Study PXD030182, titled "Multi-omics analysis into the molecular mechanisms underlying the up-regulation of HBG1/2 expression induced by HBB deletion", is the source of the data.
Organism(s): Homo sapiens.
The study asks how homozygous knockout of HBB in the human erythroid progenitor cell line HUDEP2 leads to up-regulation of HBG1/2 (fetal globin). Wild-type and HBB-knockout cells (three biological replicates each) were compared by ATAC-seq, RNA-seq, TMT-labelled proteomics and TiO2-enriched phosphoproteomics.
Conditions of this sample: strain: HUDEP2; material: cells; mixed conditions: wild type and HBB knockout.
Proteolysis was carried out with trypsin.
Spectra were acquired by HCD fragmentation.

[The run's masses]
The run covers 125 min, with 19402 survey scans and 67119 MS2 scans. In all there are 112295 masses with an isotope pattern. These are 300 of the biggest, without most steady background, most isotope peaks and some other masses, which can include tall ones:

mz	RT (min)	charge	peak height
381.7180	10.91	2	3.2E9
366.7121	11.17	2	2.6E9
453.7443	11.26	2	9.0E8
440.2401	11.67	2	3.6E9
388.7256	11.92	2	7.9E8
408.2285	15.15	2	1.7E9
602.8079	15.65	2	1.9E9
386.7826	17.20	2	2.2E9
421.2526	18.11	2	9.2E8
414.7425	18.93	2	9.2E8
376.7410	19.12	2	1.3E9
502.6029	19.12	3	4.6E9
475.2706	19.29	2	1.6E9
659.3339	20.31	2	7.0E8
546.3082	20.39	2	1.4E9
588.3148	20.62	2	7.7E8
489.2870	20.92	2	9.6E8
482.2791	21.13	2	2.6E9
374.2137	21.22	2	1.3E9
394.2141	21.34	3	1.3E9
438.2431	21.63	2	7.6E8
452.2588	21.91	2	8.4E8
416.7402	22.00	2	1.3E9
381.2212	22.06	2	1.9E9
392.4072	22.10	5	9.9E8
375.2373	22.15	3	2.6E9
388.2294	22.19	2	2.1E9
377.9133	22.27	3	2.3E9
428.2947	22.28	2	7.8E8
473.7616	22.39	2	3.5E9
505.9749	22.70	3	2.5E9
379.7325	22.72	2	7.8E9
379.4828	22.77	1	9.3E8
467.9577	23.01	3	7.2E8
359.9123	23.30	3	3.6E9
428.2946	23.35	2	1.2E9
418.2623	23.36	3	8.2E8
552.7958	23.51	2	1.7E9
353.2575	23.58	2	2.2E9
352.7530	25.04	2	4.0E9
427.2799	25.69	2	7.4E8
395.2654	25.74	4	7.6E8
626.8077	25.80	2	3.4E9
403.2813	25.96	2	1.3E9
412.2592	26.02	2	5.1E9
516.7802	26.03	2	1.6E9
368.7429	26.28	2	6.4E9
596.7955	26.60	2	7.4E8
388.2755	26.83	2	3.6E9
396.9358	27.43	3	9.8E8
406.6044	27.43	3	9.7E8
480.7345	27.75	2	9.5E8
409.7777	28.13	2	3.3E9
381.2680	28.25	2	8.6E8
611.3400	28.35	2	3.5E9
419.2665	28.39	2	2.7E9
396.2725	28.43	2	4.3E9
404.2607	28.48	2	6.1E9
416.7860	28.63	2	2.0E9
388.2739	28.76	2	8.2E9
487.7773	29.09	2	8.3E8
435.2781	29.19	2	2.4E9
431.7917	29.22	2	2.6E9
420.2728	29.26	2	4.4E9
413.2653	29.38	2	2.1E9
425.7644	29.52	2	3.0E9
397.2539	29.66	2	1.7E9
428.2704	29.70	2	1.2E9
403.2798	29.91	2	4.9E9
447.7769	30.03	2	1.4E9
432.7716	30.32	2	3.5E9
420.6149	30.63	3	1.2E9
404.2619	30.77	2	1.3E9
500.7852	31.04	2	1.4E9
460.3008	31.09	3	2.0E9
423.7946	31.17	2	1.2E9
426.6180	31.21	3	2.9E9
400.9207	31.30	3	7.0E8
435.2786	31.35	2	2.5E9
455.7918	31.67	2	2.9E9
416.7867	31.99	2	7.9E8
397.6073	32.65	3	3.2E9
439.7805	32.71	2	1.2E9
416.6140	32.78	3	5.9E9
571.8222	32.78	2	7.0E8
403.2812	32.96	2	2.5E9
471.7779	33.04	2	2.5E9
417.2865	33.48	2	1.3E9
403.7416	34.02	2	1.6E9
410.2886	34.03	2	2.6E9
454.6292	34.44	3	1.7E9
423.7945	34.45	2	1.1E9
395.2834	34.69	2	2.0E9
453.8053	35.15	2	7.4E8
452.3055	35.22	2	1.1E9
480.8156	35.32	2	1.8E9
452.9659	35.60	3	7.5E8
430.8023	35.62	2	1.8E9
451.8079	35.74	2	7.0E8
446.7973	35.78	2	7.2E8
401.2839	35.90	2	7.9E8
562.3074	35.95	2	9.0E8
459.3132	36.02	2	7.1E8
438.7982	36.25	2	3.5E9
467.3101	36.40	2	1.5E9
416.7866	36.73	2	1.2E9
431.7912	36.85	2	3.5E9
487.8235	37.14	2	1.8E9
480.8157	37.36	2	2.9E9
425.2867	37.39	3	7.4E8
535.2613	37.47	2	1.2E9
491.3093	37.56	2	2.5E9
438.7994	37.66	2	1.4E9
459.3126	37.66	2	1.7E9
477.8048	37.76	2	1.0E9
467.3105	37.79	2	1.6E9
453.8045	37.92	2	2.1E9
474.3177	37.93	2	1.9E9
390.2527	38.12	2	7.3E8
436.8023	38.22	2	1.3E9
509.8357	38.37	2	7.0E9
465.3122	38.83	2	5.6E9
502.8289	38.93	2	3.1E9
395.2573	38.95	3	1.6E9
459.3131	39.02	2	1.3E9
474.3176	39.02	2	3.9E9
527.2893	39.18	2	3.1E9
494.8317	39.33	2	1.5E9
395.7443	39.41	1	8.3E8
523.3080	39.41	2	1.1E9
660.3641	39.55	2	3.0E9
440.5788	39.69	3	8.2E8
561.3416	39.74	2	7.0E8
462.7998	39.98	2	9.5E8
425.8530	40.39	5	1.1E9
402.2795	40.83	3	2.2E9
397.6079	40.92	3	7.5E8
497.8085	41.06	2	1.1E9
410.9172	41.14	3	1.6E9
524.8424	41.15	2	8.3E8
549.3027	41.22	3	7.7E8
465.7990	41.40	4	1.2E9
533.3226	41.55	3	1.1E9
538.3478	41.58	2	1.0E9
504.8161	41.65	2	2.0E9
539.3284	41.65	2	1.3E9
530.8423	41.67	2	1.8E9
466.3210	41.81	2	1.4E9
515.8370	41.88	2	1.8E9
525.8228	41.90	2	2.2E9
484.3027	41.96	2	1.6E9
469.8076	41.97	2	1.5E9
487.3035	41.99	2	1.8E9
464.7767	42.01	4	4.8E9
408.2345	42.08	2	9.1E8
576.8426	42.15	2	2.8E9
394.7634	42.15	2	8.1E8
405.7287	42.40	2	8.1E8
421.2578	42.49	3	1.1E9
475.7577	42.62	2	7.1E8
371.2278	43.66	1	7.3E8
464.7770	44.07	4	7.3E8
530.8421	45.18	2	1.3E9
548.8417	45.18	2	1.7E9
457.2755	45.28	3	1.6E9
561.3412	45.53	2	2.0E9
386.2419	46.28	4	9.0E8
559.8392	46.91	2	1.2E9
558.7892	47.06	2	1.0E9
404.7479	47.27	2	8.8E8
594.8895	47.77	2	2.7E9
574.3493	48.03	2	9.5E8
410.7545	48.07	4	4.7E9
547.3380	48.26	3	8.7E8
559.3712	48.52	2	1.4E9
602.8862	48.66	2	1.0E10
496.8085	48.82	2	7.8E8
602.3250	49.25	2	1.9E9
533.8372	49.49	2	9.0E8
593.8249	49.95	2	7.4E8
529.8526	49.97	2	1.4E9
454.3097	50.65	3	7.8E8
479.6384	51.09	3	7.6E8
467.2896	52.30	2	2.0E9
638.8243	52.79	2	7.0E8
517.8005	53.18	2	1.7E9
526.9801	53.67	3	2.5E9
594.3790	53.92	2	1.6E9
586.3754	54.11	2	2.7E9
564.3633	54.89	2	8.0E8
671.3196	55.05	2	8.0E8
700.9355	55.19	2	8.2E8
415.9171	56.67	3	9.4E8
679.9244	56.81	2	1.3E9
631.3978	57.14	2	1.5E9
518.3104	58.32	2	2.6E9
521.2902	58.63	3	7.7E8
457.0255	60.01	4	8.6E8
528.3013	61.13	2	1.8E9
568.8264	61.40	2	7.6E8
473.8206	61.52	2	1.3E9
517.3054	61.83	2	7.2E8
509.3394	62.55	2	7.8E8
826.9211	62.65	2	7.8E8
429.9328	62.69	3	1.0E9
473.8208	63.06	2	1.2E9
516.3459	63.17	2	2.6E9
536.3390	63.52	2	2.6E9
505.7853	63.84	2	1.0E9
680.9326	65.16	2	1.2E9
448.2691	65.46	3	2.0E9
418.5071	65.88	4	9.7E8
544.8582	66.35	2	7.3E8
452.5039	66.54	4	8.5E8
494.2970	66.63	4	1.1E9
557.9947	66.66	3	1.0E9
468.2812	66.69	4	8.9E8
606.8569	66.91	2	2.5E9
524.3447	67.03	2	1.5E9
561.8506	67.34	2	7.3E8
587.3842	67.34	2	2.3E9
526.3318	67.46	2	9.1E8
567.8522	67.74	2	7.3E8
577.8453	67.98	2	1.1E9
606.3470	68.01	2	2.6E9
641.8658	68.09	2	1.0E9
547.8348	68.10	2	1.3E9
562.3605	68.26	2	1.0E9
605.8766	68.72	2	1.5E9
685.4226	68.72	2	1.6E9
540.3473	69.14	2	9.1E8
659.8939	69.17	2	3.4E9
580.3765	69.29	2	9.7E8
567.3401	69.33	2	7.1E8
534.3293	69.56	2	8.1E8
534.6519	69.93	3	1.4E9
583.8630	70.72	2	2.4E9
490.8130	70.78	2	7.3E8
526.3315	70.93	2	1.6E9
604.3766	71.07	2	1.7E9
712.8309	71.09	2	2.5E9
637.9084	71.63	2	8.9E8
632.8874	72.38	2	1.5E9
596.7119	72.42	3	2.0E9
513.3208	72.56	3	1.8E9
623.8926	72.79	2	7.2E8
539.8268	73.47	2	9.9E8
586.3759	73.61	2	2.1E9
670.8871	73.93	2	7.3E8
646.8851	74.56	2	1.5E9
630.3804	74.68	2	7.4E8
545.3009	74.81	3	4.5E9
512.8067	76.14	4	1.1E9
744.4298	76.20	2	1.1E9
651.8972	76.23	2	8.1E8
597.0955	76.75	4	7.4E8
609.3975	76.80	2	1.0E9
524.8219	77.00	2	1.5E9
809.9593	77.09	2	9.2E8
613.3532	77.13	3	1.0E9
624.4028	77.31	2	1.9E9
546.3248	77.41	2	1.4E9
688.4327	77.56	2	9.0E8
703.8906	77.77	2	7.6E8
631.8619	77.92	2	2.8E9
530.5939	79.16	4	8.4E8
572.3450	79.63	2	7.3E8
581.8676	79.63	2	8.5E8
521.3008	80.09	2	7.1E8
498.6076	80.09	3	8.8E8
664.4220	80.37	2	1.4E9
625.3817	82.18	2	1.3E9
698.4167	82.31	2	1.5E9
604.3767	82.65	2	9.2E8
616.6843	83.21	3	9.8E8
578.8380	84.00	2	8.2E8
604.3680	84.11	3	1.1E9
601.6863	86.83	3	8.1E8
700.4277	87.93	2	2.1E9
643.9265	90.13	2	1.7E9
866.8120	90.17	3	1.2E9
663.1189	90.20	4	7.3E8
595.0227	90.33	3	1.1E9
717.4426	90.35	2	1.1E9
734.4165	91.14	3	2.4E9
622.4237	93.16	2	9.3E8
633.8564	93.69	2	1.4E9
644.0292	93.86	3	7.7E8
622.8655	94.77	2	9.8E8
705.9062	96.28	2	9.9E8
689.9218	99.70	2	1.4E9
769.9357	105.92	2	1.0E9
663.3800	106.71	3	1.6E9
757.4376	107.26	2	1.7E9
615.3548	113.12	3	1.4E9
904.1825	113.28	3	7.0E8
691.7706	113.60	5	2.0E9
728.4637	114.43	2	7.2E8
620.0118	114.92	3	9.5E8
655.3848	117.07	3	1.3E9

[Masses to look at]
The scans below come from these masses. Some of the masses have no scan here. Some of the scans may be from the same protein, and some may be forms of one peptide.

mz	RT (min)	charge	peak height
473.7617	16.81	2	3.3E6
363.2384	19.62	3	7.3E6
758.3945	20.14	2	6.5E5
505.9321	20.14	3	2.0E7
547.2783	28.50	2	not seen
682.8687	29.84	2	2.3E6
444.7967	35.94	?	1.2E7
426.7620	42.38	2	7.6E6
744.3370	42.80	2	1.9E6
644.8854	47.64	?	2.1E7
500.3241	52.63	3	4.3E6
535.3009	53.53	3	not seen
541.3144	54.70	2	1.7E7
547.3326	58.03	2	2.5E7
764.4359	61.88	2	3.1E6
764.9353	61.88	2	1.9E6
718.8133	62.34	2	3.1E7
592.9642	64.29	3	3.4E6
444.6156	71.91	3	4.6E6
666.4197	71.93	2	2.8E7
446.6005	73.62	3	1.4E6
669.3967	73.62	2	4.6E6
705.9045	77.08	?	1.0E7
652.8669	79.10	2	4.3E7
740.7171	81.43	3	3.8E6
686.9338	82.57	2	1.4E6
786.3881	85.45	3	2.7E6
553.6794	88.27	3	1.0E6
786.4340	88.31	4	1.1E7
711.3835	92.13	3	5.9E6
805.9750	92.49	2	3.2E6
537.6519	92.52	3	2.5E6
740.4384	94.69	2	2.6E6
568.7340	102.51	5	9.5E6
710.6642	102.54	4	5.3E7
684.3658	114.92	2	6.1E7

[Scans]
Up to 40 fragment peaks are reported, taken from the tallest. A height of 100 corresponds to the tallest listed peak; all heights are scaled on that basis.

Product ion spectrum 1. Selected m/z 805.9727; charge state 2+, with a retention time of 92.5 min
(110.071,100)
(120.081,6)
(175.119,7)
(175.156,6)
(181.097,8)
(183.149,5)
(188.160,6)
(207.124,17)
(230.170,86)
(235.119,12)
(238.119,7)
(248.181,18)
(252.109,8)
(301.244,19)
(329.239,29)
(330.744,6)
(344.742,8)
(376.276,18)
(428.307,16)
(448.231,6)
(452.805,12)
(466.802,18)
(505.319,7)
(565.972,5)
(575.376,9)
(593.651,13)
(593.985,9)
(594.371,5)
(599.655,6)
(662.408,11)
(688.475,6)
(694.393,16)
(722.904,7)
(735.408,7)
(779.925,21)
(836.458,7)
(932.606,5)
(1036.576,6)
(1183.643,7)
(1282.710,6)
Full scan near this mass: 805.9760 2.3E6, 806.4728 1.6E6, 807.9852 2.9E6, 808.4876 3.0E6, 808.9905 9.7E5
Match: (+229.16)-VVFSLTTEEK(+229.16)
Certainty: 0.99
Protein: Tetratricopeptide repeat protein 5 (TTC5, Q8N0Z6)
Annotated peaks:
376.276  y_1
505.319  y_2
735.408  y_4
836.458  y_5
1036.576  y_7
1183.643  y_8
1282.710  y_9
329.239  b_1
428.307  b_2
575.376  b_3
662.408  b_4
301.244  a_1
120.081  immonium F
230.170  cleaved tag

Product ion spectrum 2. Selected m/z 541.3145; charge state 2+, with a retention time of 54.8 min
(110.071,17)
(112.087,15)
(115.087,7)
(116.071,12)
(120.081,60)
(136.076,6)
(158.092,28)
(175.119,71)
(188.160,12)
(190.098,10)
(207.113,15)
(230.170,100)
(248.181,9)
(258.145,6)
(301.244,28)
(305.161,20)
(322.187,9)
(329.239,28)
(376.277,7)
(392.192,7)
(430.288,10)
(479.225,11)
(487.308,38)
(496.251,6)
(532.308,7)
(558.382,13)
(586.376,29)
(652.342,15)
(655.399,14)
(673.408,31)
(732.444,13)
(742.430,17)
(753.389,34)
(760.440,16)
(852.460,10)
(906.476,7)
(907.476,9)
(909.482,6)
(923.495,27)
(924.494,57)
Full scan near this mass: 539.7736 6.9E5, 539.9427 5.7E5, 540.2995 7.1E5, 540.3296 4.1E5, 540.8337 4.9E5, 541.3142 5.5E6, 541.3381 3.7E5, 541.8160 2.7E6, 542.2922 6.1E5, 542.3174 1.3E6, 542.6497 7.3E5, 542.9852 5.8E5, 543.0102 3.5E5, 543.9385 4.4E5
Match: (+229.16)-VTGVSSFR
Certainty: 0.99
Protein: Probable ATP-dependent RNA helicase DHX37 (DHX37, Q8IY37)
Annotated peaks:
175.119  y_1
322.187  y_2
496.251  y_4
652.342  y_6
753.389  y_7
329.239  b_1
430.288  b_2
487.308  b_3
586.376  b_4
673.408  b_5
760.440  b_6
158.092  y_1-NH3
305.161  y_2-NH3
392.192  y_3-NH3
479.225  y_4-NH3
655.399  b_5-H2O
742.430  b_6-H2O
301.244  a_1
558.382  a_4
732.444  a_6
532.308  parent-H2O(2+)
258.145  internal TGV
112.087  immonium R-NH3
120.081  immonium F
230.170  cleaved tag

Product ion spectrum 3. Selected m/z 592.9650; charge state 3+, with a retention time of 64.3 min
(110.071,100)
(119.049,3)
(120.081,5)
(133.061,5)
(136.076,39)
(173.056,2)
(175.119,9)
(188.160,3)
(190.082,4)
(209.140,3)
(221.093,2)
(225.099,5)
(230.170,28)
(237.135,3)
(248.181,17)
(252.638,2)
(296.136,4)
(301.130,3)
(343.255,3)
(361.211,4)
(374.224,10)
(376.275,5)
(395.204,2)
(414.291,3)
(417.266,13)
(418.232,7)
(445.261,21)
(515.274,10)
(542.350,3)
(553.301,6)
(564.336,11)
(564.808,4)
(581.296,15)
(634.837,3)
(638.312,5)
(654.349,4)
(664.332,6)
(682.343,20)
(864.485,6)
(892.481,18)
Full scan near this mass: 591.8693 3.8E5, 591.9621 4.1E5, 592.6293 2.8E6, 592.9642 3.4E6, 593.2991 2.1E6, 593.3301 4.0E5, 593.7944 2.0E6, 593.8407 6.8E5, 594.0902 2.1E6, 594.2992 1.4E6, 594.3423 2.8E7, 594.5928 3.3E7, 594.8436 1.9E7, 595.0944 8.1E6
Match: none found

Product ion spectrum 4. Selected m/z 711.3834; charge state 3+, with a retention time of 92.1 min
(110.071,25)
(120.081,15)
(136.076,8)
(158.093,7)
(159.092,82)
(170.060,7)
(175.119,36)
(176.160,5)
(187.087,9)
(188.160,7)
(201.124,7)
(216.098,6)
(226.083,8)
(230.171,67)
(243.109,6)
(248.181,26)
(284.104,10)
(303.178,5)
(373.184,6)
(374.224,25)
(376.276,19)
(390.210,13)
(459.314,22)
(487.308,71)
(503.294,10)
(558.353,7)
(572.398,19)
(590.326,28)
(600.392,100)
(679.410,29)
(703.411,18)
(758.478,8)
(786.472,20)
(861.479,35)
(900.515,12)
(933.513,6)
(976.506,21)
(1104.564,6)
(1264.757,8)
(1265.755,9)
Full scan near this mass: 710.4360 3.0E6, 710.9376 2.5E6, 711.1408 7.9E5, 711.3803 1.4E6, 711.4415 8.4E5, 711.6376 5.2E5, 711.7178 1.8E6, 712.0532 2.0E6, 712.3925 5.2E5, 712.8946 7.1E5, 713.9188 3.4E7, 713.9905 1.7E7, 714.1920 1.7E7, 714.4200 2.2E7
Match: (+229.16)-GSLLWNQQDGTLSLSQR
Certainty: 0.99
Protein: ER membrane protein complex subunit 10 (EMC10, Q5UCC4)
Annotated peaks:
175.119  y_1
303.178  y_2
390.210  y_3
503.294  y_4
590.326  y_5
703.411  y_6
861.479  y_8
976.506  y_9
1104.564  y_10
374.224  b_2
487.308  b_3
600.392  b_4
786.472  b_5
900.515  b_6
158.093  y_1-NH3
373.184  y_3-NH3
459.314  a_3
572.398  a_4
758.478  a_5
201.124  internal SL
216.098  internal SQ
243.109  internal NQ
159.092  immonium W
230.171  cleaved tag

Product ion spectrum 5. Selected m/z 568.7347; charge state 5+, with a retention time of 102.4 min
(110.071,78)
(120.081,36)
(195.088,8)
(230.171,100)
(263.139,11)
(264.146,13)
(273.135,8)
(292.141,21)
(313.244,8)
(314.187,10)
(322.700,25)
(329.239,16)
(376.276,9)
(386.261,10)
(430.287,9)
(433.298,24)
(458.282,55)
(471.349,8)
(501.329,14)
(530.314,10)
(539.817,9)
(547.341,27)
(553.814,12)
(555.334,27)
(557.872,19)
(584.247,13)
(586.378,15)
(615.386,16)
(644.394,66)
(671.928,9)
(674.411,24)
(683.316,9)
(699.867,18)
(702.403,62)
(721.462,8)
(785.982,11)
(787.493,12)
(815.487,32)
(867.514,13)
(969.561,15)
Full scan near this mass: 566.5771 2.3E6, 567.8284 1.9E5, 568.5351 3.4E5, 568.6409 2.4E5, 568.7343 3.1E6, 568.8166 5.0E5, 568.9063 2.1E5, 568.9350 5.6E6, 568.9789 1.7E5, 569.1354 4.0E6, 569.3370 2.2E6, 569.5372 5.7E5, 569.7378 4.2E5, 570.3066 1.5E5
Match: (+229.16)-VEPFLPGHYEVLDLK(+229.16)PNGK(+229.16)
Certainty: 0.99
Protein: Asparagine synthetase [glutamine-hydrolyzing] (ASNS, P08243)
Annotated peaks:
376.276  y_1
433.298  y_2
547.341  y_3
644.394  y_4
322.700  y_4(2+)
501.329  y_5(2+)
557.872  y_6(2+)
615.386  y_7(2+)
671.928  y_8(2+)
721.462  y_9(2+)
785.982  y_10(2+)
867.514  y_11(2+)
329.239  b_1
458.282  b_2
555.334  b_3
702.403  b_4
815.487  b_5
969.561  b_7
553.814  b_8(2+)
699.867  b_10(2+)
530.314  y_3-NH3
314.187  y_4-NH3(2+)
430.287  a_2
674.411  a_4
787.493  a_5
195.088  internal GH
292.141  internal PGH
471.349  internal LK(+229.16)
584.247  internal PGHYE
586.378  internal DLK(+229.16)
683.316  internal PGHYEV
110.071  immonium H
120.081  immonium F
230.171  cleaved tag

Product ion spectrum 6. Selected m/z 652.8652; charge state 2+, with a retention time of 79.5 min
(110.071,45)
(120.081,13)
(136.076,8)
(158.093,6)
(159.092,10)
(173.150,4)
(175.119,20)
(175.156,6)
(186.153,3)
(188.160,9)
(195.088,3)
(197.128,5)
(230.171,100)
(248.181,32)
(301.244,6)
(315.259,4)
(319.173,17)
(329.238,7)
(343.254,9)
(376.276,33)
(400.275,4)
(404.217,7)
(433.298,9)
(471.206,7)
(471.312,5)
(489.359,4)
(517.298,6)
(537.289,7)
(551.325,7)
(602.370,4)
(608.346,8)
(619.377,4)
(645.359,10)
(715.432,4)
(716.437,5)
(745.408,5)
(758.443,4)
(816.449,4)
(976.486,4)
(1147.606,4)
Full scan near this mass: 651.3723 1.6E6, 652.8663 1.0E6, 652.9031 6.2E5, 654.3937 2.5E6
Match: (+229.16)-VAMNILN(+0.98)SGR
Certainty: 0.98
Protein: Complex I assembly factor ACAD9, mitochondrial (ACAD9, Q9H845)
Annotated peaks:
175.119  y_1
319.173  y_3
976.486  y_9
329.238  b_1
400.275  b_2
645.359  b_4
758.443  b_5
158.093  y_1-NH3
301.244  a_1
230.171  cleaved tag

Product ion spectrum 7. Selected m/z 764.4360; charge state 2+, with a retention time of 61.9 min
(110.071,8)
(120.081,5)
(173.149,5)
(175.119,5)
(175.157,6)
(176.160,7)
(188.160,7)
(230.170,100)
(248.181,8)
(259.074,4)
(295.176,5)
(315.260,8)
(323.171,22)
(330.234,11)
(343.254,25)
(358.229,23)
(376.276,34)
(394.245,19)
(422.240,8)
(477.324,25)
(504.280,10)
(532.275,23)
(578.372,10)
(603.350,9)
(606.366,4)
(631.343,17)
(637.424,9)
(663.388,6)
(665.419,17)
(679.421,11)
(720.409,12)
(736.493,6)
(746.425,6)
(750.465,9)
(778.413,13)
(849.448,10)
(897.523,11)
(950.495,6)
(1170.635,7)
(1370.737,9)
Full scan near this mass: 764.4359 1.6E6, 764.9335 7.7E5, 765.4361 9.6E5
Match: [+229.1629]-QC[+71.0371]VFATTTK[+229.1629]
Certainty: 0.90
Protein: Metal-response element-binding transcription factor 2 (MTF2, Q9Y483)
Annotated peaks:
376.276  y_1
477.324  y_2
578.372  y_3
679.421  y_4
897.523  y_6
1170.635  y_8
358.229  b_1
532.275  b_2
631.343  b_3
778.413  b_4
849.448  b_5
950.495  b_6
330.234  a_1
504.280  a_2
603.350  a_3
120.081  immonium F
230.170  cleaved tag

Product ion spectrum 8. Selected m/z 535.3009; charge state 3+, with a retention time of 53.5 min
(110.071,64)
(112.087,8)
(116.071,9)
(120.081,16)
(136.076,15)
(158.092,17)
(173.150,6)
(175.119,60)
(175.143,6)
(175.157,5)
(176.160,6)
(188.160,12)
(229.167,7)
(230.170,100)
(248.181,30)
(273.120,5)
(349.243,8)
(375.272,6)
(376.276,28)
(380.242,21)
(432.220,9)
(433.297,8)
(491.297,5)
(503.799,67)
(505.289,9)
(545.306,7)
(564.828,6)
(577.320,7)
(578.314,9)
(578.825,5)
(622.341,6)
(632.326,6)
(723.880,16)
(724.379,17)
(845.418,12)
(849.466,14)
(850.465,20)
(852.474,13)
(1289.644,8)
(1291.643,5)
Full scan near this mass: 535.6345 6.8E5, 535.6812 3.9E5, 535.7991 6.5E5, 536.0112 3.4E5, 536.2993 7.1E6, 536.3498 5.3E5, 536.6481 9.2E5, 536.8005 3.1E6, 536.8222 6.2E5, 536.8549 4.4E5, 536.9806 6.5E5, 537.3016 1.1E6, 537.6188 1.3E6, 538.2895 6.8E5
Match: (+229.16)-GK(+229.16)DYSFSSVR
Certainty: 0.99
Protein: Tetratricopeptide repeat protein 5 (TTC5, Q8N0Z6)
Annotated peaks:
175.119  y_1
845.418  y_7
380.242  b_3(2+)
505.289  b_5(2+)
578.825  b_6(2+)
622.341  b_7(2+)
158.092  y_1-NH3
112.087  immonium R-NH3
120.081  immonium F
136.076  immonium Y
230.170  cleaved tag

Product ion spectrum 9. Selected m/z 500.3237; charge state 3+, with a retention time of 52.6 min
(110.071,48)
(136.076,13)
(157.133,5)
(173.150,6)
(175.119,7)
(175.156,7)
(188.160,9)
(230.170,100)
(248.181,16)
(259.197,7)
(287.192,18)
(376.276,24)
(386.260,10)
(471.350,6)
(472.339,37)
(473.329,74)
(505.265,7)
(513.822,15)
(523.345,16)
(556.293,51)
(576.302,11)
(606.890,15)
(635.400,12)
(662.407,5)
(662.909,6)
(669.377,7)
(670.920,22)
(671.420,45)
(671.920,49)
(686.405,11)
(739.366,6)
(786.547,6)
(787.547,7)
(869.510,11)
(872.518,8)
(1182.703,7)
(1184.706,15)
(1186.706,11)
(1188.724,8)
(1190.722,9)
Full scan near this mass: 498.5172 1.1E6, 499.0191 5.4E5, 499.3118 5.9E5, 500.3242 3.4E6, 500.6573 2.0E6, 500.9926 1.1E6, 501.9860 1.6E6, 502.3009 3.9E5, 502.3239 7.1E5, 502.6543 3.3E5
Match: (+229.16)-GPGDLK(+229.16)PK(+229.16)
Certainty: 0.99
Protein: Protein Daple (CCDC88C, Q9P219)
Annotated peaks:
376.276  y_1
473.329  y_2
472.339  y_4(2+)
606.890  y_7(2+)
287.192  b_1
556.293  b_4
669.377  b_5
513.822  b_6(2+)
259.197  a_1
230.170  cleaved tag

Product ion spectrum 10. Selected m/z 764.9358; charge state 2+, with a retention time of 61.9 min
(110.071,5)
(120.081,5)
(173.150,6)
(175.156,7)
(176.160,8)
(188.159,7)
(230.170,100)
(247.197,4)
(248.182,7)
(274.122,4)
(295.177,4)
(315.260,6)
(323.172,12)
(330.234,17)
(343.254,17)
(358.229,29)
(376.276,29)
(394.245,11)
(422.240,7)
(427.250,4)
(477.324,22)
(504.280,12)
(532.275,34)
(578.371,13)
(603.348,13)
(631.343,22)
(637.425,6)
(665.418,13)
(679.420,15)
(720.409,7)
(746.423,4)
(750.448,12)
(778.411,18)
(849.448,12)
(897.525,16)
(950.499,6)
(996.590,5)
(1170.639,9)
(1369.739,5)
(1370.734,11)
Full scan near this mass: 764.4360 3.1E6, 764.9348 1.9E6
Match: [+229.1629]-QC[+71.0371]VFATTTK[+229.1629] as its M+1 isotope
Certainty: 0.90
Protein: Metal-response element-binding transcription factor 2 (MTF2, Q9Y483)
Annotated peaks:
376.276  y_1
477.324  y_2
578.371  y_3
679.420  y_4
897.525  y_6
996.590  y_7
1170.639  y_8
358.229  b_1
532.275  b_2
631.343  b_3
778.411  b_4
849.448  b_5
950.499  b_6
330.234  a_1
504.280  a_2
603.348  a_3
274.122  internal C[+71.0371]V
120.081  immonium F
230.170  cleaved tag

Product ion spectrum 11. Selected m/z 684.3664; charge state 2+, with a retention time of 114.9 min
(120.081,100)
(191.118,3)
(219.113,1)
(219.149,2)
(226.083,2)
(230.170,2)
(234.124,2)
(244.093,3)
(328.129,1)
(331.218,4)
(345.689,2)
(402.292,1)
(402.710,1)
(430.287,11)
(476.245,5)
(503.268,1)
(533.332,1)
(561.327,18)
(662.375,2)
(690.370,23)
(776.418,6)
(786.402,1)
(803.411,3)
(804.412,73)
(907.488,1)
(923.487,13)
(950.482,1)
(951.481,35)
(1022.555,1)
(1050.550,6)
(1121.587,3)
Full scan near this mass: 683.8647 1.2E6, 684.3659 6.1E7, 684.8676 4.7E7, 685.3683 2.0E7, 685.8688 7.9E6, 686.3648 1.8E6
Match: no reliable match

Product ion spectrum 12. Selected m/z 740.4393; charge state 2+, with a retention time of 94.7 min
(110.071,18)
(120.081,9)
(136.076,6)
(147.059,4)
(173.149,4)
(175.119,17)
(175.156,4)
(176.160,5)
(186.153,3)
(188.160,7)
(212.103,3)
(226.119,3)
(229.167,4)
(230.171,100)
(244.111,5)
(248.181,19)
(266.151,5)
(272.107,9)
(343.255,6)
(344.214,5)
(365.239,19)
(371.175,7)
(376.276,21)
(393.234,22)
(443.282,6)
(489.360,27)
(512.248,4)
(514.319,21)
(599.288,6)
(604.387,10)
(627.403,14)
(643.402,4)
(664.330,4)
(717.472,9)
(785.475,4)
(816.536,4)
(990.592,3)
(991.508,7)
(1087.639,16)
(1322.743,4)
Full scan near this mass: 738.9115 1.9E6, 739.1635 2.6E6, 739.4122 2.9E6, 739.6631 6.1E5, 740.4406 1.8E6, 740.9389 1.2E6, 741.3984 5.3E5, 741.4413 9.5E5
Match: [+229.1629]-YPC[+71.0371]VLDLK[+229.1629]
Certainty: 0.90
Protein: Inositol hexakisphosphate kinase 1 (IP6K1, Q92551)
Annotated peaks:
376.276  y_1
489.360  y_2
604.387  y_3
717.472  y_4
816.536  y_5
990.592  y_6
1087.639  y_7
393.234  b_1
664.330  b_3
991.508  b_6
365.239  a_1
371.175  internal PC[+71.0371]V
599.288  internal PC[+71.0371]VLD
136.076  immonium Y
230.171  cleaved tag

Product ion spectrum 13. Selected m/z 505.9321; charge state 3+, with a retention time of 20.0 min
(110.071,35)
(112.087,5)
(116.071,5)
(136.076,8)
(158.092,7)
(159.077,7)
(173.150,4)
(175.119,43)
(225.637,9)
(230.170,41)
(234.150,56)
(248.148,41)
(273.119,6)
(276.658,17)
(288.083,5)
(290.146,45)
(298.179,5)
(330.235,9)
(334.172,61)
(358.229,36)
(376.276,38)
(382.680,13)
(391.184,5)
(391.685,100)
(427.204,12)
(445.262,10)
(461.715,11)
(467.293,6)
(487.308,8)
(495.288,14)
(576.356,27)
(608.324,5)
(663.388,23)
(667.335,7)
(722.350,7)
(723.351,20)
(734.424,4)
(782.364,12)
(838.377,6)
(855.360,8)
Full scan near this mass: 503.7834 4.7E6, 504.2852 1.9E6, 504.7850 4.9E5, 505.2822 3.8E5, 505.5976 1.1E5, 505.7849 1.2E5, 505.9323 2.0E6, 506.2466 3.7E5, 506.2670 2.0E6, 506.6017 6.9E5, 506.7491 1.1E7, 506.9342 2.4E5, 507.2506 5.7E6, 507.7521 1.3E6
Match: (+229.16)-QHGDDASAEK(+229.16)
Certainty: 0.99
Protein: Inositol hexakisphosphate kinase 1 (IP6K1, Q92551)
Annotated peaks:
376.276  y_1
576.356  y_3
663.388  y_4
734.424  y_5
358.229  b_1
495.288  b_2
248.148  b_2(2+)
276.658  b_3(2+)
667.335  b_4
334.172  b_4(2+)
782.364  b_5
391.685  b_5(2+)
427.204  b_6(2+)
487.308  y_2-H2O
382.680  b_5-H2O(2+)
461.715  b_7-H2O(2+)
330.235  a_1
467.293  a_2
159.077  internal AS
288.083  internal GDD
110.071  immonium H
230.170  cleaved tag

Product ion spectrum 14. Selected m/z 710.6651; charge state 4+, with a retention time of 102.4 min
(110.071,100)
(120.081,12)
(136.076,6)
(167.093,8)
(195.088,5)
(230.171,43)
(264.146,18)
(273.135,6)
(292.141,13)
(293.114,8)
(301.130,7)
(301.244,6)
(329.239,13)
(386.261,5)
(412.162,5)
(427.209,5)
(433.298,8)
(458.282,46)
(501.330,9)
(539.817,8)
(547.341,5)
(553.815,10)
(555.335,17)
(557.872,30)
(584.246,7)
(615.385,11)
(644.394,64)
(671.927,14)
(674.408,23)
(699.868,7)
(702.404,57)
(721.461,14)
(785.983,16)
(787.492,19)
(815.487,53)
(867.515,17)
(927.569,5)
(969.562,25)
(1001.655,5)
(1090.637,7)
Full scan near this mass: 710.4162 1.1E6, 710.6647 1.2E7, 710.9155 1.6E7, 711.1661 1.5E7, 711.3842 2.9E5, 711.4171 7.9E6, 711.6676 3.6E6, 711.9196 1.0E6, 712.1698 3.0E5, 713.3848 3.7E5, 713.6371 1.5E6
The same neutral mass as scan 5, at another charge and at about the same time. Recurring here: scan 5's y_4, y_5(2+), y_6(2+), y_7(2+), y_8(2+), y_9(2+), y_10(2+) and y_11(2+).
Match: (+229.16)-VEPFLPGHYEVLDLK(+229.16)PNGK(+229.16)
Certainty: 0.99
Protein: Asparagine synthetase [glutamine-hydrolyzing] (ASNS, P08243)
Annotated peaks:
433.298  y_2
547.341  y_3
644.394  y_4
1001.655  y_5
501.330  y_5(2+)
557.872  y_6(2+)
615.385  y_7(2+)
671.927  y_8(2+)
721.461  y_9(2+)
785.983  y_10(2+)
867.515  y_11(2+)
329.239  b_1
458.282  b_2
555.335  b_3
702.404  b_4
815.487  b_5
969.562  b_7
553.815  b_8(2+)
699.868  b_10(2+)
301.244  a_1
674.408  a_4
787.492  a_5
167.093  internal GH-CO
195.088  internal GH
273.135  internal HY-CO
292.141  internal PGH
293.114  internal YE
301.130  internal HY
584.246  internal PGHYE
110.071  immonium H
120.081  immonium F
136.076  immonium Y
230.171  cleaved tag

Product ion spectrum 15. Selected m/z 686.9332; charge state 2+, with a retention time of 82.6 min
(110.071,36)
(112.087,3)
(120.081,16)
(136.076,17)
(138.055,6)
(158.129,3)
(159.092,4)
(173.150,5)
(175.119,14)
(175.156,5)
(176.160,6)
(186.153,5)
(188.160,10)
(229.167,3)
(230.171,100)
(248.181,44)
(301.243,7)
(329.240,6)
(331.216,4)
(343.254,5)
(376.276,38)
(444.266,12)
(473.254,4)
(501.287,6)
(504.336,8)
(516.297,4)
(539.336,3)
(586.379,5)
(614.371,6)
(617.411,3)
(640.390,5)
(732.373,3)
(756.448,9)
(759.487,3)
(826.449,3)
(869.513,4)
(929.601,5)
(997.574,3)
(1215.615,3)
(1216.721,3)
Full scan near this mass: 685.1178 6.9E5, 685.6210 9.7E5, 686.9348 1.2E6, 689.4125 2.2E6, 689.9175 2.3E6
Match: (+229.16)-VDGLAALQK(+229.16)
Certainty: 0.99
Protein: Solute carrier family 25 member 35 (SLC25A35, Q3KQZ1)
Annotated peaks:
376.276  y_1
504.336  y_2
617.411  y_3
759.487  y_5
929.601  y_7
329.240  b_1
444.266  b_2
501.287  b_3
614.371  b_4
756.448  b_6
997.574  b_8
301.243  a_1
586.379  a_4
230.171  cleaved tag

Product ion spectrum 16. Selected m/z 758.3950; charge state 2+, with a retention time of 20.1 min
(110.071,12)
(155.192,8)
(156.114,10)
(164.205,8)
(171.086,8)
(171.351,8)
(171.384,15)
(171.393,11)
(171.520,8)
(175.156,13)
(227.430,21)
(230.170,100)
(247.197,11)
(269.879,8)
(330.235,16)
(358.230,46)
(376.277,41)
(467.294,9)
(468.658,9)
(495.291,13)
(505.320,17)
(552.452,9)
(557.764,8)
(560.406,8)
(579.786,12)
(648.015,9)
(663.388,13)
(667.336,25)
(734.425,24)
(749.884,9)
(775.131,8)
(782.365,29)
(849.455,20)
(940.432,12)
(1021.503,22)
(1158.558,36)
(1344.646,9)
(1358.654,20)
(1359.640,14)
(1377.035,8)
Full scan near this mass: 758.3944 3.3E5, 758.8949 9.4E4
Same neutral mass as scan 13, at another charge and at about the same time. Shared peaks include scan 13's b_1, b_2, b_4, b_5, y_1, y_4 and y_5.
Match: (+229.16)-QHGDDASAEK(+229.16)
Certainty: 0.99
Protein: Inositol hexakisphosphate kinase 1 (IP6K1, Q92551)
Annotated peaks:
376.277  y_1
505.320  y_2
663.388  y_4
734.425  y_5
849.455  y_6
1021.503  y_8
1158.558  y_9
579.786  y_9(2+)
358.230  b_1
495.291  b_2
667.336  b_4
782.365  b_5
940.432  b_7
330.235  a_1
467.294  a_2
749.884  parent-NH3(2+)
110.071  immonium H
230.170  cleaved tag

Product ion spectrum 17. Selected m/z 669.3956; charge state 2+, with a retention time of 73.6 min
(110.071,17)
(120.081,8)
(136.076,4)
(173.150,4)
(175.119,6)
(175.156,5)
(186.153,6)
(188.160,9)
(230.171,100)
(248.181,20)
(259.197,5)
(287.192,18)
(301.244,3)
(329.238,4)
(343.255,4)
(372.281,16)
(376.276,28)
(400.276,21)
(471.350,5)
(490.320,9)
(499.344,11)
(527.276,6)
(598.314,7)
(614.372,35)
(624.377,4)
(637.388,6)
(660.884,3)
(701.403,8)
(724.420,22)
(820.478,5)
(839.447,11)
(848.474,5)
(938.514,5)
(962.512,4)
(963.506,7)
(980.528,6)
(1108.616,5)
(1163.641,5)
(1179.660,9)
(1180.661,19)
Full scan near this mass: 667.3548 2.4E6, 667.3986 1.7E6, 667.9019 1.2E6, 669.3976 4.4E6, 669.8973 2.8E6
Match: (+229.16)-GLVDSFNK(+229.16)
Certainty: 0.99
Protein: Protein disulfide isomerase CRELD1 (CRELD1, Q96HD1)
Annotated peaks:
376.276  y_1
490.320  y_2
637.388  y_3
724.420  y_4
839.447  y_5
938.514  y_6
287.192  b_1
400.276  b_2
499.344  b_3
614.372  b_4
701.403  b_5
848.474  b_6
962.512  b_7
259.197  a_1
372.281  a_2
471.350  a_3
820.478  a_6
660.884  parent-NH3(2+)
120.081  immonium F
230.171  cleaved tag

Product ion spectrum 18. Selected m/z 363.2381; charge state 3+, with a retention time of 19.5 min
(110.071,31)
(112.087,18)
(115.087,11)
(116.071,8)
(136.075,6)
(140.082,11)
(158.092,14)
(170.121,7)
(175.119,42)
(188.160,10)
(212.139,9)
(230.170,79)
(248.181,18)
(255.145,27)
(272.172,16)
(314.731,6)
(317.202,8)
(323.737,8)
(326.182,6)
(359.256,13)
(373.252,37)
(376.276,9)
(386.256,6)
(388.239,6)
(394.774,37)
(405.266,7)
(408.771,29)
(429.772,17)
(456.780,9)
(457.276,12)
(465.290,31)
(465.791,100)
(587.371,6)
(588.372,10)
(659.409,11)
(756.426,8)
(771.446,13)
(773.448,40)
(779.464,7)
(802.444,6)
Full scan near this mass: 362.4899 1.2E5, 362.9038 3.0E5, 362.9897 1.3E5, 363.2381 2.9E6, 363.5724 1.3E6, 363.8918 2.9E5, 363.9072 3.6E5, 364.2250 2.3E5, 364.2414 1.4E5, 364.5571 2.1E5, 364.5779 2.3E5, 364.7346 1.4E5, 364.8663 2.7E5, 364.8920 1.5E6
Match: no peptide assigned

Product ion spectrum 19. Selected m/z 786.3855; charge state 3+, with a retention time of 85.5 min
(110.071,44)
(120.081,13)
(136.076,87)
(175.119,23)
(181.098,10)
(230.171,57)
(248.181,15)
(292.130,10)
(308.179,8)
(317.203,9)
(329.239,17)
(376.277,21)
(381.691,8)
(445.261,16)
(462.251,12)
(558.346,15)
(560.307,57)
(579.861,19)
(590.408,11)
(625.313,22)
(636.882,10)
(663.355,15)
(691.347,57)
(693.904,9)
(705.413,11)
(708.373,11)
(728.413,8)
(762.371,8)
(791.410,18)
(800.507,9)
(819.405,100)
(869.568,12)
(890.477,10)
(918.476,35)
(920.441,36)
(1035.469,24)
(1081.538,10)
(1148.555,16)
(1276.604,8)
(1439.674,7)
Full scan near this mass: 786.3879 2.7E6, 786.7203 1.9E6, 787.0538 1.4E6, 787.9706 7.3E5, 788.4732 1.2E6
Match: [+229.1629]-VC[+71.0371]GMQVYQLDTGHYLC[+71.0371]R
Certainty: 0.90
Protein: Inositol hexakisphosphate kinase 1 (IP6K1, Q92551)
Annotated peaks:
175.119  y_1
462.251  y_3
625.313  y_4
762.371  y_5
381.691  y_5(2+)
920.441  y_7
1035.469  y_8
1148.555  y_9
1276.604  y_10
1439.674  y_11
329.239  b_1
560.307  b_3
691.347  b_4
819.405  b_5
918.476  b_6
1081.538  b_7
663.355  a_4
791.410  a_5
890.477  a_6
292.130  internal YQ
110.071  immonium H
136.076  immonium Y
230.171  cleaved tag

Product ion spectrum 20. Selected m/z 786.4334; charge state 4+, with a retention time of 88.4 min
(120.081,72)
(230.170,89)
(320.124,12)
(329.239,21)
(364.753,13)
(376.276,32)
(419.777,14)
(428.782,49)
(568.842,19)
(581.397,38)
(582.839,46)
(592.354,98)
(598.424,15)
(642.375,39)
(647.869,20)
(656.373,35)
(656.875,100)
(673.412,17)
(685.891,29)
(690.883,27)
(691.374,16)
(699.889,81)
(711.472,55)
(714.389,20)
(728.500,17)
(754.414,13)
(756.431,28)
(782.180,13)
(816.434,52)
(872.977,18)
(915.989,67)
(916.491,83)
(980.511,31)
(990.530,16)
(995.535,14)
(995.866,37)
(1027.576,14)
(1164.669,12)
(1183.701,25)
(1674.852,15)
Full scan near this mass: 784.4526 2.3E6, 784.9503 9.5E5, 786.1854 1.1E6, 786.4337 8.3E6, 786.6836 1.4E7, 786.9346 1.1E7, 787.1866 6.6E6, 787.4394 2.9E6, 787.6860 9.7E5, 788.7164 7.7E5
Match: (+229.16)-VLRPPGGGSNFSLGFDEPTEQPVRK(+229.16)
Certainty: 0.99
Protein: Jupiter microtubule associated homolog 1 (JPT1, Q9UK76)
Annotated peaks:
376.276  y_1
728.500  y_4
364.753  y_4(2+)
428.782  y_5(2+)
1183.701  y_8
592.354  y_8(2+)
656.875  y_9(2+)
714.389  y_10(2+)
816.434  y_12(2+)
872.977  y_13(2+)
916.491  y_14(2+)
329.239  b_1
598.424  b_3
1164.669  b_10
582.839  b_10(2+)
656.373  b_11(2+)
699.889  b_12(2+)
756.431  b_13(2+)
915.989  b_16(2+)
980.511  b_17(2+)
711.472  y_4-NH3
581.397  b_3-NH3
690.883  b_12-H2O(2+)
691.374  b_12-NH3(2+)
782.180  parent-NH3(4+)
320.124  internal GFD
120.081  immonium F
230.170  cleaved tag

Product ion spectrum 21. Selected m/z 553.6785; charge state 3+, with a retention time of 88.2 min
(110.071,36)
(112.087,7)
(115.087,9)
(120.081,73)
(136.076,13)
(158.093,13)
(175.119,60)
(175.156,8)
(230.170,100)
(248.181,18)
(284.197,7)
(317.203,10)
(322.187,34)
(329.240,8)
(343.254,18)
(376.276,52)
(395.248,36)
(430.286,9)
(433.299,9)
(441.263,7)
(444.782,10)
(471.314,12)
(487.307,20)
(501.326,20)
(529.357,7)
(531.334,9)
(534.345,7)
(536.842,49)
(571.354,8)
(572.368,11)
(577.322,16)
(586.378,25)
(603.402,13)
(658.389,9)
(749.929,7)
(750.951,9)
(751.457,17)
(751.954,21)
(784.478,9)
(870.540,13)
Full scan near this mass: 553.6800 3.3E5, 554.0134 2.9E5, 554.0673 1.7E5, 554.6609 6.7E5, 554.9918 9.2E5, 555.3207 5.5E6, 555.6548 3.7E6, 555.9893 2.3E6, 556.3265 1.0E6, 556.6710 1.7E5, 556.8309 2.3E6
Match: (+229.16)-SK(+229.16)DVLAVLAER
Certainty: 0.99
Protein: Coiled-coil domain-containing protein 15 (CCDC15, Q0P6D6)
Annotated peaks:
175.119  y_1
658.389  y_6
870.540  y_8
317.203  b_1
395.248  b_3(2+)
444.782  b_4(2+)
501.326  b_5(2+)
536.842  b_6(2+)
586.378  b_7(2+)
158.093  y_1-NH3
284.197  internal VLA
112.087  immonium R-NH3
230.170  cleaved tag

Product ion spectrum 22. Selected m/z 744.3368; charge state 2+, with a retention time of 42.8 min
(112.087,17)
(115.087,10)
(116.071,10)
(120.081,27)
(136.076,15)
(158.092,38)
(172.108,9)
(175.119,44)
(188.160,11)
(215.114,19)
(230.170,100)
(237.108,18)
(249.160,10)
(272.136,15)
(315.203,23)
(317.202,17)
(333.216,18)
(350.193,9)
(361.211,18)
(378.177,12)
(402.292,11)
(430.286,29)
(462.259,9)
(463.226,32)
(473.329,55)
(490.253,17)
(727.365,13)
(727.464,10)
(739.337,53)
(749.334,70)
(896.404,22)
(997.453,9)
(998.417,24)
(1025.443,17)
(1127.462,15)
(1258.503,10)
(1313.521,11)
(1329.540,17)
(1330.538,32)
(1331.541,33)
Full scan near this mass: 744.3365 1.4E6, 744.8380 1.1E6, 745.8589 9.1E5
Match: (+229.16)-MEGSDFESSGGR
Certainty: 0.99
Protein: Inhibitor of growth protein 5 (ING5, Q8WYH8)
Annotated peaks:
175.119  y_1
463.226  y_5
739.337  y_7
998.417  y_10
1127.462  y_11
361.211  b_1
490.253  b_2
749.334  b_5
896.404  b_6
1025.443  b_7
158.092  y_1-NH3
215.114  y_2-NH3
272.136  y_3-NH3
333.216  a_1
462.259  a_2
997.453  a_7
112.087  immonium R-NH3
120.081  immonium F
230.170  cleaved tag

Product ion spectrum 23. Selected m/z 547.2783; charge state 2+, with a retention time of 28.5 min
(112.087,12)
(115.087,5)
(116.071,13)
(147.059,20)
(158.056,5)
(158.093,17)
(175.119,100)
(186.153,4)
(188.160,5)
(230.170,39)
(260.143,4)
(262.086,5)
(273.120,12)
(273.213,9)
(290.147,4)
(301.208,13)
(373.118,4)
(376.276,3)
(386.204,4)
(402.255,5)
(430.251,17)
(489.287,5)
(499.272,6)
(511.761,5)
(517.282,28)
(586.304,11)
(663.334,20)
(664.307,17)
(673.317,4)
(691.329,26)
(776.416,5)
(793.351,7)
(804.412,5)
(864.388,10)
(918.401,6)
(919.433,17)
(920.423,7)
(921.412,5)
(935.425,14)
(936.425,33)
Match: [+229.1629]-AESC[+71.0371]LDR
Certainty: 0.90
Protein: Inositol hexakisphosphate kinase 1 (IP6K1, Q92551)
Annotated peaks:
175.119  y_1
290.147  y_2
664.307  y_5
793.351  y_6
301.208  b_1
430.251  b_2
517.282  b_3
691.329  b_4
804.412  b_5
919.433  b_6
158.093  y_1-NH3
273.120  y_2-NH3
386.204  y_3-NH3
499.272  b_3-H2O
673.317  b_4-H2O
273.213  a_1
402.255  a_2
489.287  a_3
663.334  a_4
776.416  a_5
262.086  internal SC[+71.0371]
112.087  immonium R-NH3
230.170  cleaved tag

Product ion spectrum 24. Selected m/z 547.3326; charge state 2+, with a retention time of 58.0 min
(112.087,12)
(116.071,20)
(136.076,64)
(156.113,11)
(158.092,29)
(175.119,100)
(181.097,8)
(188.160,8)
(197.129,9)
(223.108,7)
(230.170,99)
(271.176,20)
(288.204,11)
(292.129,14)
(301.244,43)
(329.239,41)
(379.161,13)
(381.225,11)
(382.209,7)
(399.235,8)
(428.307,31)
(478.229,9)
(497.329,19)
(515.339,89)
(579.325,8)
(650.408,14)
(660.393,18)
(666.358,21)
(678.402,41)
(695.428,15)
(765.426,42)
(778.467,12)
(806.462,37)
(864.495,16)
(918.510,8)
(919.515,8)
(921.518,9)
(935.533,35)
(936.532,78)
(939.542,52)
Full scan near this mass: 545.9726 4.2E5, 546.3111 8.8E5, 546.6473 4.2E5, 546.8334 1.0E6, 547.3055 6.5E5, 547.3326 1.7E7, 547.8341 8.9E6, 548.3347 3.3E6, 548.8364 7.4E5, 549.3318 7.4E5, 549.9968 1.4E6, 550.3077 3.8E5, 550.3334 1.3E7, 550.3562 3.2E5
Match: (+229.16)-VVSYQIR
Certainty: 0.99
Protein: Probable ATP-dependent RNA helicase DHX37 (DHX37, Q8IY37)
Annotated peaks:
175.119  y_1
288.204  y_2
579.325  y_4
666.358  y_5
765.426  y_6
329.239  b_1
428.307  b_2
515.339  b_3
678.402  b_4
806.462  b_5
158.092  y_1-NH3
271.176  y_2-NH3
399.235  y_3-NH3
497.329  b_3-H2O
660.393  b_4-H2O
301.244  a_1
650.408  a_4
778.467  a_5
292.129  internal YQ
379.161  internal SYQ
478.229  internal VSYQ
112.087  immonium R-NH3
136.076  immonium Y
230.170  cleaved tag

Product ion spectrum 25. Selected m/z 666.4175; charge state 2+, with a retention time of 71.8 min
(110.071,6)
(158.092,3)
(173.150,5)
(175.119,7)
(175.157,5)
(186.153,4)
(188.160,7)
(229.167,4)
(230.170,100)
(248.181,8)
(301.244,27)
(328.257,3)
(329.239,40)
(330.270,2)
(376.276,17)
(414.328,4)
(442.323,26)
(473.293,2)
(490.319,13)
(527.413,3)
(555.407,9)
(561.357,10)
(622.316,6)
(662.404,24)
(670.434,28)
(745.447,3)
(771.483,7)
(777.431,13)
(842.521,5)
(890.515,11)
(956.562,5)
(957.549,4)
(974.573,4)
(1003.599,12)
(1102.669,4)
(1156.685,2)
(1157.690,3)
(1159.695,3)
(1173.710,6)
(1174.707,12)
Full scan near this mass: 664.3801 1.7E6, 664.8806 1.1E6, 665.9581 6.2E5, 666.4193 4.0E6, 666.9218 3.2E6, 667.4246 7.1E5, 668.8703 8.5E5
Match: (+229.16)-VLLDTANK(+229.16)
Certainty: 0.99
Protein: Asparagine synthetase [glutamine-hydrolyzing] (ASNS, P08243)
Annotated peaks:
376.276  y_1
490.319  y_2
561.357  y_3
662.404  y_4
777.431  y_5
890.515  y_6
1003.599  y_7
329.239  b_1
442.323  b_2
555.407  b_3
670.434  b_4
771.483  b_5
842.521  b_6
956.562  b_7
473.293  y_2-NH3
301.244  a_1
414.328  a_2
527.413  a_3
230.170  cleaved tag

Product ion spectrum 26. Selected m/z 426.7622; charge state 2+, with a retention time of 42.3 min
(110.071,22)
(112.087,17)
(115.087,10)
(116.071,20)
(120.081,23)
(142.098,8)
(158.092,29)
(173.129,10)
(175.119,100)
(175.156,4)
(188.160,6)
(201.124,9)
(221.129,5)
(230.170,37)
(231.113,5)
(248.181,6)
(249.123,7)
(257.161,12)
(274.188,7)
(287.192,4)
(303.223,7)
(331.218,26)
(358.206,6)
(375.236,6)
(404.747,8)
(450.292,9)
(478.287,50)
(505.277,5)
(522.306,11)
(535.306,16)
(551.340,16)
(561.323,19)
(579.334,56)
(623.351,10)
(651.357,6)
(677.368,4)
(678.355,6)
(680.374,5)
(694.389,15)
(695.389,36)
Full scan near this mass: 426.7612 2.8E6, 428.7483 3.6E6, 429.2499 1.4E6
Match: unassigned

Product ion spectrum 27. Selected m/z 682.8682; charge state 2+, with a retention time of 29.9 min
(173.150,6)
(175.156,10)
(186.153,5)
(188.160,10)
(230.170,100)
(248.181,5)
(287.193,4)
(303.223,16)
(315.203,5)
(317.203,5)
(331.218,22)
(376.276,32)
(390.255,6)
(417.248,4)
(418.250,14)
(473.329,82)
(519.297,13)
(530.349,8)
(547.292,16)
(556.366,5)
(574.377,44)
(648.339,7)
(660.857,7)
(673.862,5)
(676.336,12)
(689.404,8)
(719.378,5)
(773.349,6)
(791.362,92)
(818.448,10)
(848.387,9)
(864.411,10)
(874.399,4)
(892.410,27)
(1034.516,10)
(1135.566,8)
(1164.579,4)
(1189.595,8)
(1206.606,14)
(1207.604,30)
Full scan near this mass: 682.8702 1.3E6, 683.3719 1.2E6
Match: (+229.16)-TSEEDTPK(+229.16)
Certainty: 0.99
Protein: Inhibitor of growth protein 5 (ING5, Q8WYH8)
Annotated peaks:
376.276  y_1
473.329  y_2
574.377  y_3
689.404  y_4
818.448  y_5
1034.516  y_7
331.218  b_1
418.250  b_2
547.292  b_3
676.336  b_4
791.362  b_5
892.410  b_6
556.366  y_3-H2O
773.349  b_5-H2O
874.399  b_6-H2O
303.223  a_1
390.255  a_2
519.297  a_3
648.339  a_4
864.411  a_6
673.862  parent-H2O(2+)
230.170  cleaved tag

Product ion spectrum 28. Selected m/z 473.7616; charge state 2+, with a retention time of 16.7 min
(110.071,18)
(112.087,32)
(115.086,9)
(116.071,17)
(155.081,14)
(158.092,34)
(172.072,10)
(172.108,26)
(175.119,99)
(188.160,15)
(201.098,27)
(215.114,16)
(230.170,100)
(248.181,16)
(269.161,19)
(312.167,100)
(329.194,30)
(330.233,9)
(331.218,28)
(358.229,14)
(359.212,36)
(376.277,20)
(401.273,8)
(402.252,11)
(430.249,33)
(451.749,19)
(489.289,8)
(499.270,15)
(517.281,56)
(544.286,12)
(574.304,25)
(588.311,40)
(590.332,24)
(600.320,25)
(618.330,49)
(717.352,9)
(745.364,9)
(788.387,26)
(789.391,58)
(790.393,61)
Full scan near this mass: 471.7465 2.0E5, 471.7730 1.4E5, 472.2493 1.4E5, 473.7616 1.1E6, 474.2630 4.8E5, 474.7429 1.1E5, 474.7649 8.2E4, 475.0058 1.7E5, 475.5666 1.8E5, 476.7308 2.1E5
Match: (+229.16)-EASTPGR
Certainty: 0.95
Protein: Protein Daple (CCDC88C, Q9P219)
Annotated peaks:
175.119  y_1
329.194  y_3
588.311  y_6
359.212  b_1
430.249  b_2
517.281  b_3
618.330  b_4
158.092  y_1-NH3
215.114  y_2-NH3
312.167  y_3-NH3
499.270  b_3-H2O
600.320  b_4-H2O
331.218  a_1
402.252  a_2
489.289  a_3
590.332  a_4
155.081  internal PG
112.087  immonium R-NH3
230.170  cleaved tag

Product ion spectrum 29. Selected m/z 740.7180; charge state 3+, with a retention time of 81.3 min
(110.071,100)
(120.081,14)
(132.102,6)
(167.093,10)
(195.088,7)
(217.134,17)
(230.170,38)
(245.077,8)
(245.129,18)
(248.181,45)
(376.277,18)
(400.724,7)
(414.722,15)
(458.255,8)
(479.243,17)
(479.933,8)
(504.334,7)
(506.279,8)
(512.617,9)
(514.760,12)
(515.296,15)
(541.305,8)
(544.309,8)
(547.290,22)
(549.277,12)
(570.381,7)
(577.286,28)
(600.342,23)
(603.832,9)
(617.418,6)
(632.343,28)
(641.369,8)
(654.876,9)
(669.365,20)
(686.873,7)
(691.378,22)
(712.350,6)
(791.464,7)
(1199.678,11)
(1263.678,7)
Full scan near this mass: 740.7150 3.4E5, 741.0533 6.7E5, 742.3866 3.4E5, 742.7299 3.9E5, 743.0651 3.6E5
Match: [+229.1629]-QWFHEAC[+71.0371]VQC[+71.0371]LQK[+229.1629]
Certainty: 0.90
Protein: Metal-response element-binding transcription factor 2 (MTF2, Q9Y483)
Annotated peaks:
376.277  y_1
504.334  y_2
617.418  y_3
791.464  y_4
1263.678  y_8
632.343  y_8(2+)
544.309  b_2
691.378  b_3
414.722  b_4(2+)
479.243  b_5(2+)
514.760  b_6(2+)
110.071  immonium H
120.081  immonium F
230.170  cleaved tag

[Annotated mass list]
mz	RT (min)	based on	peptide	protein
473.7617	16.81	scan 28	(+229.16)-EASTPGR	CCDC88C
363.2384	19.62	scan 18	unknown	-
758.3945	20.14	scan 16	(+229.16)-QHGDDASAEK(+229.16)	IP6K1
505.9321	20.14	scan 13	(+229.16)-QHGDDASAEK(+229.16)	IP6K1
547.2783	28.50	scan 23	[+229.1629]-AESC[+71.0371]LDR	IP6K1
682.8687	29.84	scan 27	(+229.16)-TSEEDTPK(+229.16)	ING5
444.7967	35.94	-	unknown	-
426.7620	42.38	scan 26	unknown	-
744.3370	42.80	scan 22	(+229.16)-MEGSDFESSGGR	ING5
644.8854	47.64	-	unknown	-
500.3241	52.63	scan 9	(+229.16)-GPGDLK(+229.16)PK(+229.16)	CCDC88C
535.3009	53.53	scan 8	(+229.16)-GK(+229.16)DYSFSSVR	TTC5
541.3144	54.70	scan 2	(+229.16)-VTGVSSFR	DHX37
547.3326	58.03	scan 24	(+229.16)-VVSYQIR	DHX37
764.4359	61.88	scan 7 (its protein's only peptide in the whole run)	[+229.1629]-QC[+71.0371]VFATTTK[+229.1629]	MTF2 (rests on one peptide)
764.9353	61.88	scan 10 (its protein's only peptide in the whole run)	[+229.1629]-QC[+71.0371]VFATTTK[+229.1629] as its M+1 isotope	MTF2 (rests on one peptide)
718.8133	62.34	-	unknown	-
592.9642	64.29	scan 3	unknown	-
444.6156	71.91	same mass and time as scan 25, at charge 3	(+229.16)-VLLDTANK(+229.16)	ASNS
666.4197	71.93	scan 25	(+229.16)-VLLDTANK(+229.16)	ASNS
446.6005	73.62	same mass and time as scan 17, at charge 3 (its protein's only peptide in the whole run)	(+229.16)-GLVDSFNK(+229.16)	CRELD1 (rests on one peptide)
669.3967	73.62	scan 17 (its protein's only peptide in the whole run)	(+229.16)-GLVDSFNK(+229.16)	CRELD1 (rests on one peptide)
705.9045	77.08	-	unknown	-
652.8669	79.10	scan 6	(+229.16)-VAMNILN(+0.98)SGR	ACAD9
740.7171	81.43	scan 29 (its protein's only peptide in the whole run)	[+229.1629]-QWFHEAC[+71.0371]VQC[+71.0371]LQK[+229.1629]	MTF2 (rests on one peptide)
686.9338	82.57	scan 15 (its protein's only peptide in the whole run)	(+229.16)-VDGLAALQK(+229.16)	SLC25A35 (rests on one peptide)
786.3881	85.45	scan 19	[+229.1629]-VC[+71.0371]GMQVYQLDTGHYLC[+71.0371]R	IP6K1
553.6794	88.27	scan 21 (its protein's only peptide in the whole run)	(+229.16)-SK(+229.16)DVLAVLAER	CCDC15 (rests on one peptide)
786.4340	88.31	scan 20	(+229.16)-VLRPPGGGSNFSLGFDEPTEQPVRK(+229.16)	JPT1
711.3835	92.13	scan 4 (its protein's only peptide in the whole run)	(+229.16)-GSLLWNQQDGTLSLSQR	EMC10 (rests on one peptide)
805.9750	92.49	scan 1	(+229.16)-VVFSLTTEEK(+229.16)	TTC5
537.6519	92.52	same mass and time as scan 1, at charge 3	(+229.16)-VVFSLTTEEK(+229.16)	TTC5
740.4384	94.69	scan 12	[+229.1629]-YPC[+71.0371]VLDLK[+229.1629]	IP6K1
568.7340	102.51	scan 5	(+229.16)-VEPFLPGHYEVLDLK(+229.16)PNGK(+229.16)	ASNS
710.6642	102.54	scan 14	(+229.16)-VEPFLPGHYEVLDLK(+229.16)PNGK(+229.16)	ASNS
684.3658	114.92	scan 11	unknown	-

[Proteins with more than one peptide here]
- Scans 1 and 8: 2 peptides of Tetratricopeptide repeat protein 5 (TTC5, Q8N0Z6). These scans cover residues 341-350 and 400-409 of its 440 residues.
- Scans 2 and 24: 2 peptides of Probable ATP-dependent RNA helicase DHX37 (DHX37, Q8IY37). These scans cover residues 328-334 and 649-656 of its 1157 residues.
- Scans 5, 14 and 25: 2 peptides of Asparagine synthetase [glutamine-hydrolyzing] (ASNS, P08243). These scans cover residues 124-131 and 177-195 of its 561 residues.
- Scans 7, 10 and 29: 2 peptides of Metal-response element-binding transcription factor 2 (MTF2, Q9Y483). These scans cover residues 153-161 and 224-236 of its 593 residues.
- Scans 9 and 28: 2 peptides of Protein Daple (CCDC88C, Q9P219). These scans cover residues 1481-1488 and 1619-1625 of its 2028 residues.
- Scans 12, 13, 16, 19 and 23: 4 peptides of Inositol hexakisphosphate kinase 1 (IP6K1, Q92551). These scans cover residues 219-226, 231-240, 260-276 and 346-352 of its 441 residues.
- Scans 22 and 27: 2 peptides of Inhibitor of growth protein 5 (ING5, Q8WYH8). These scans cover residues 115-126 and 147-154 of its 240 residues.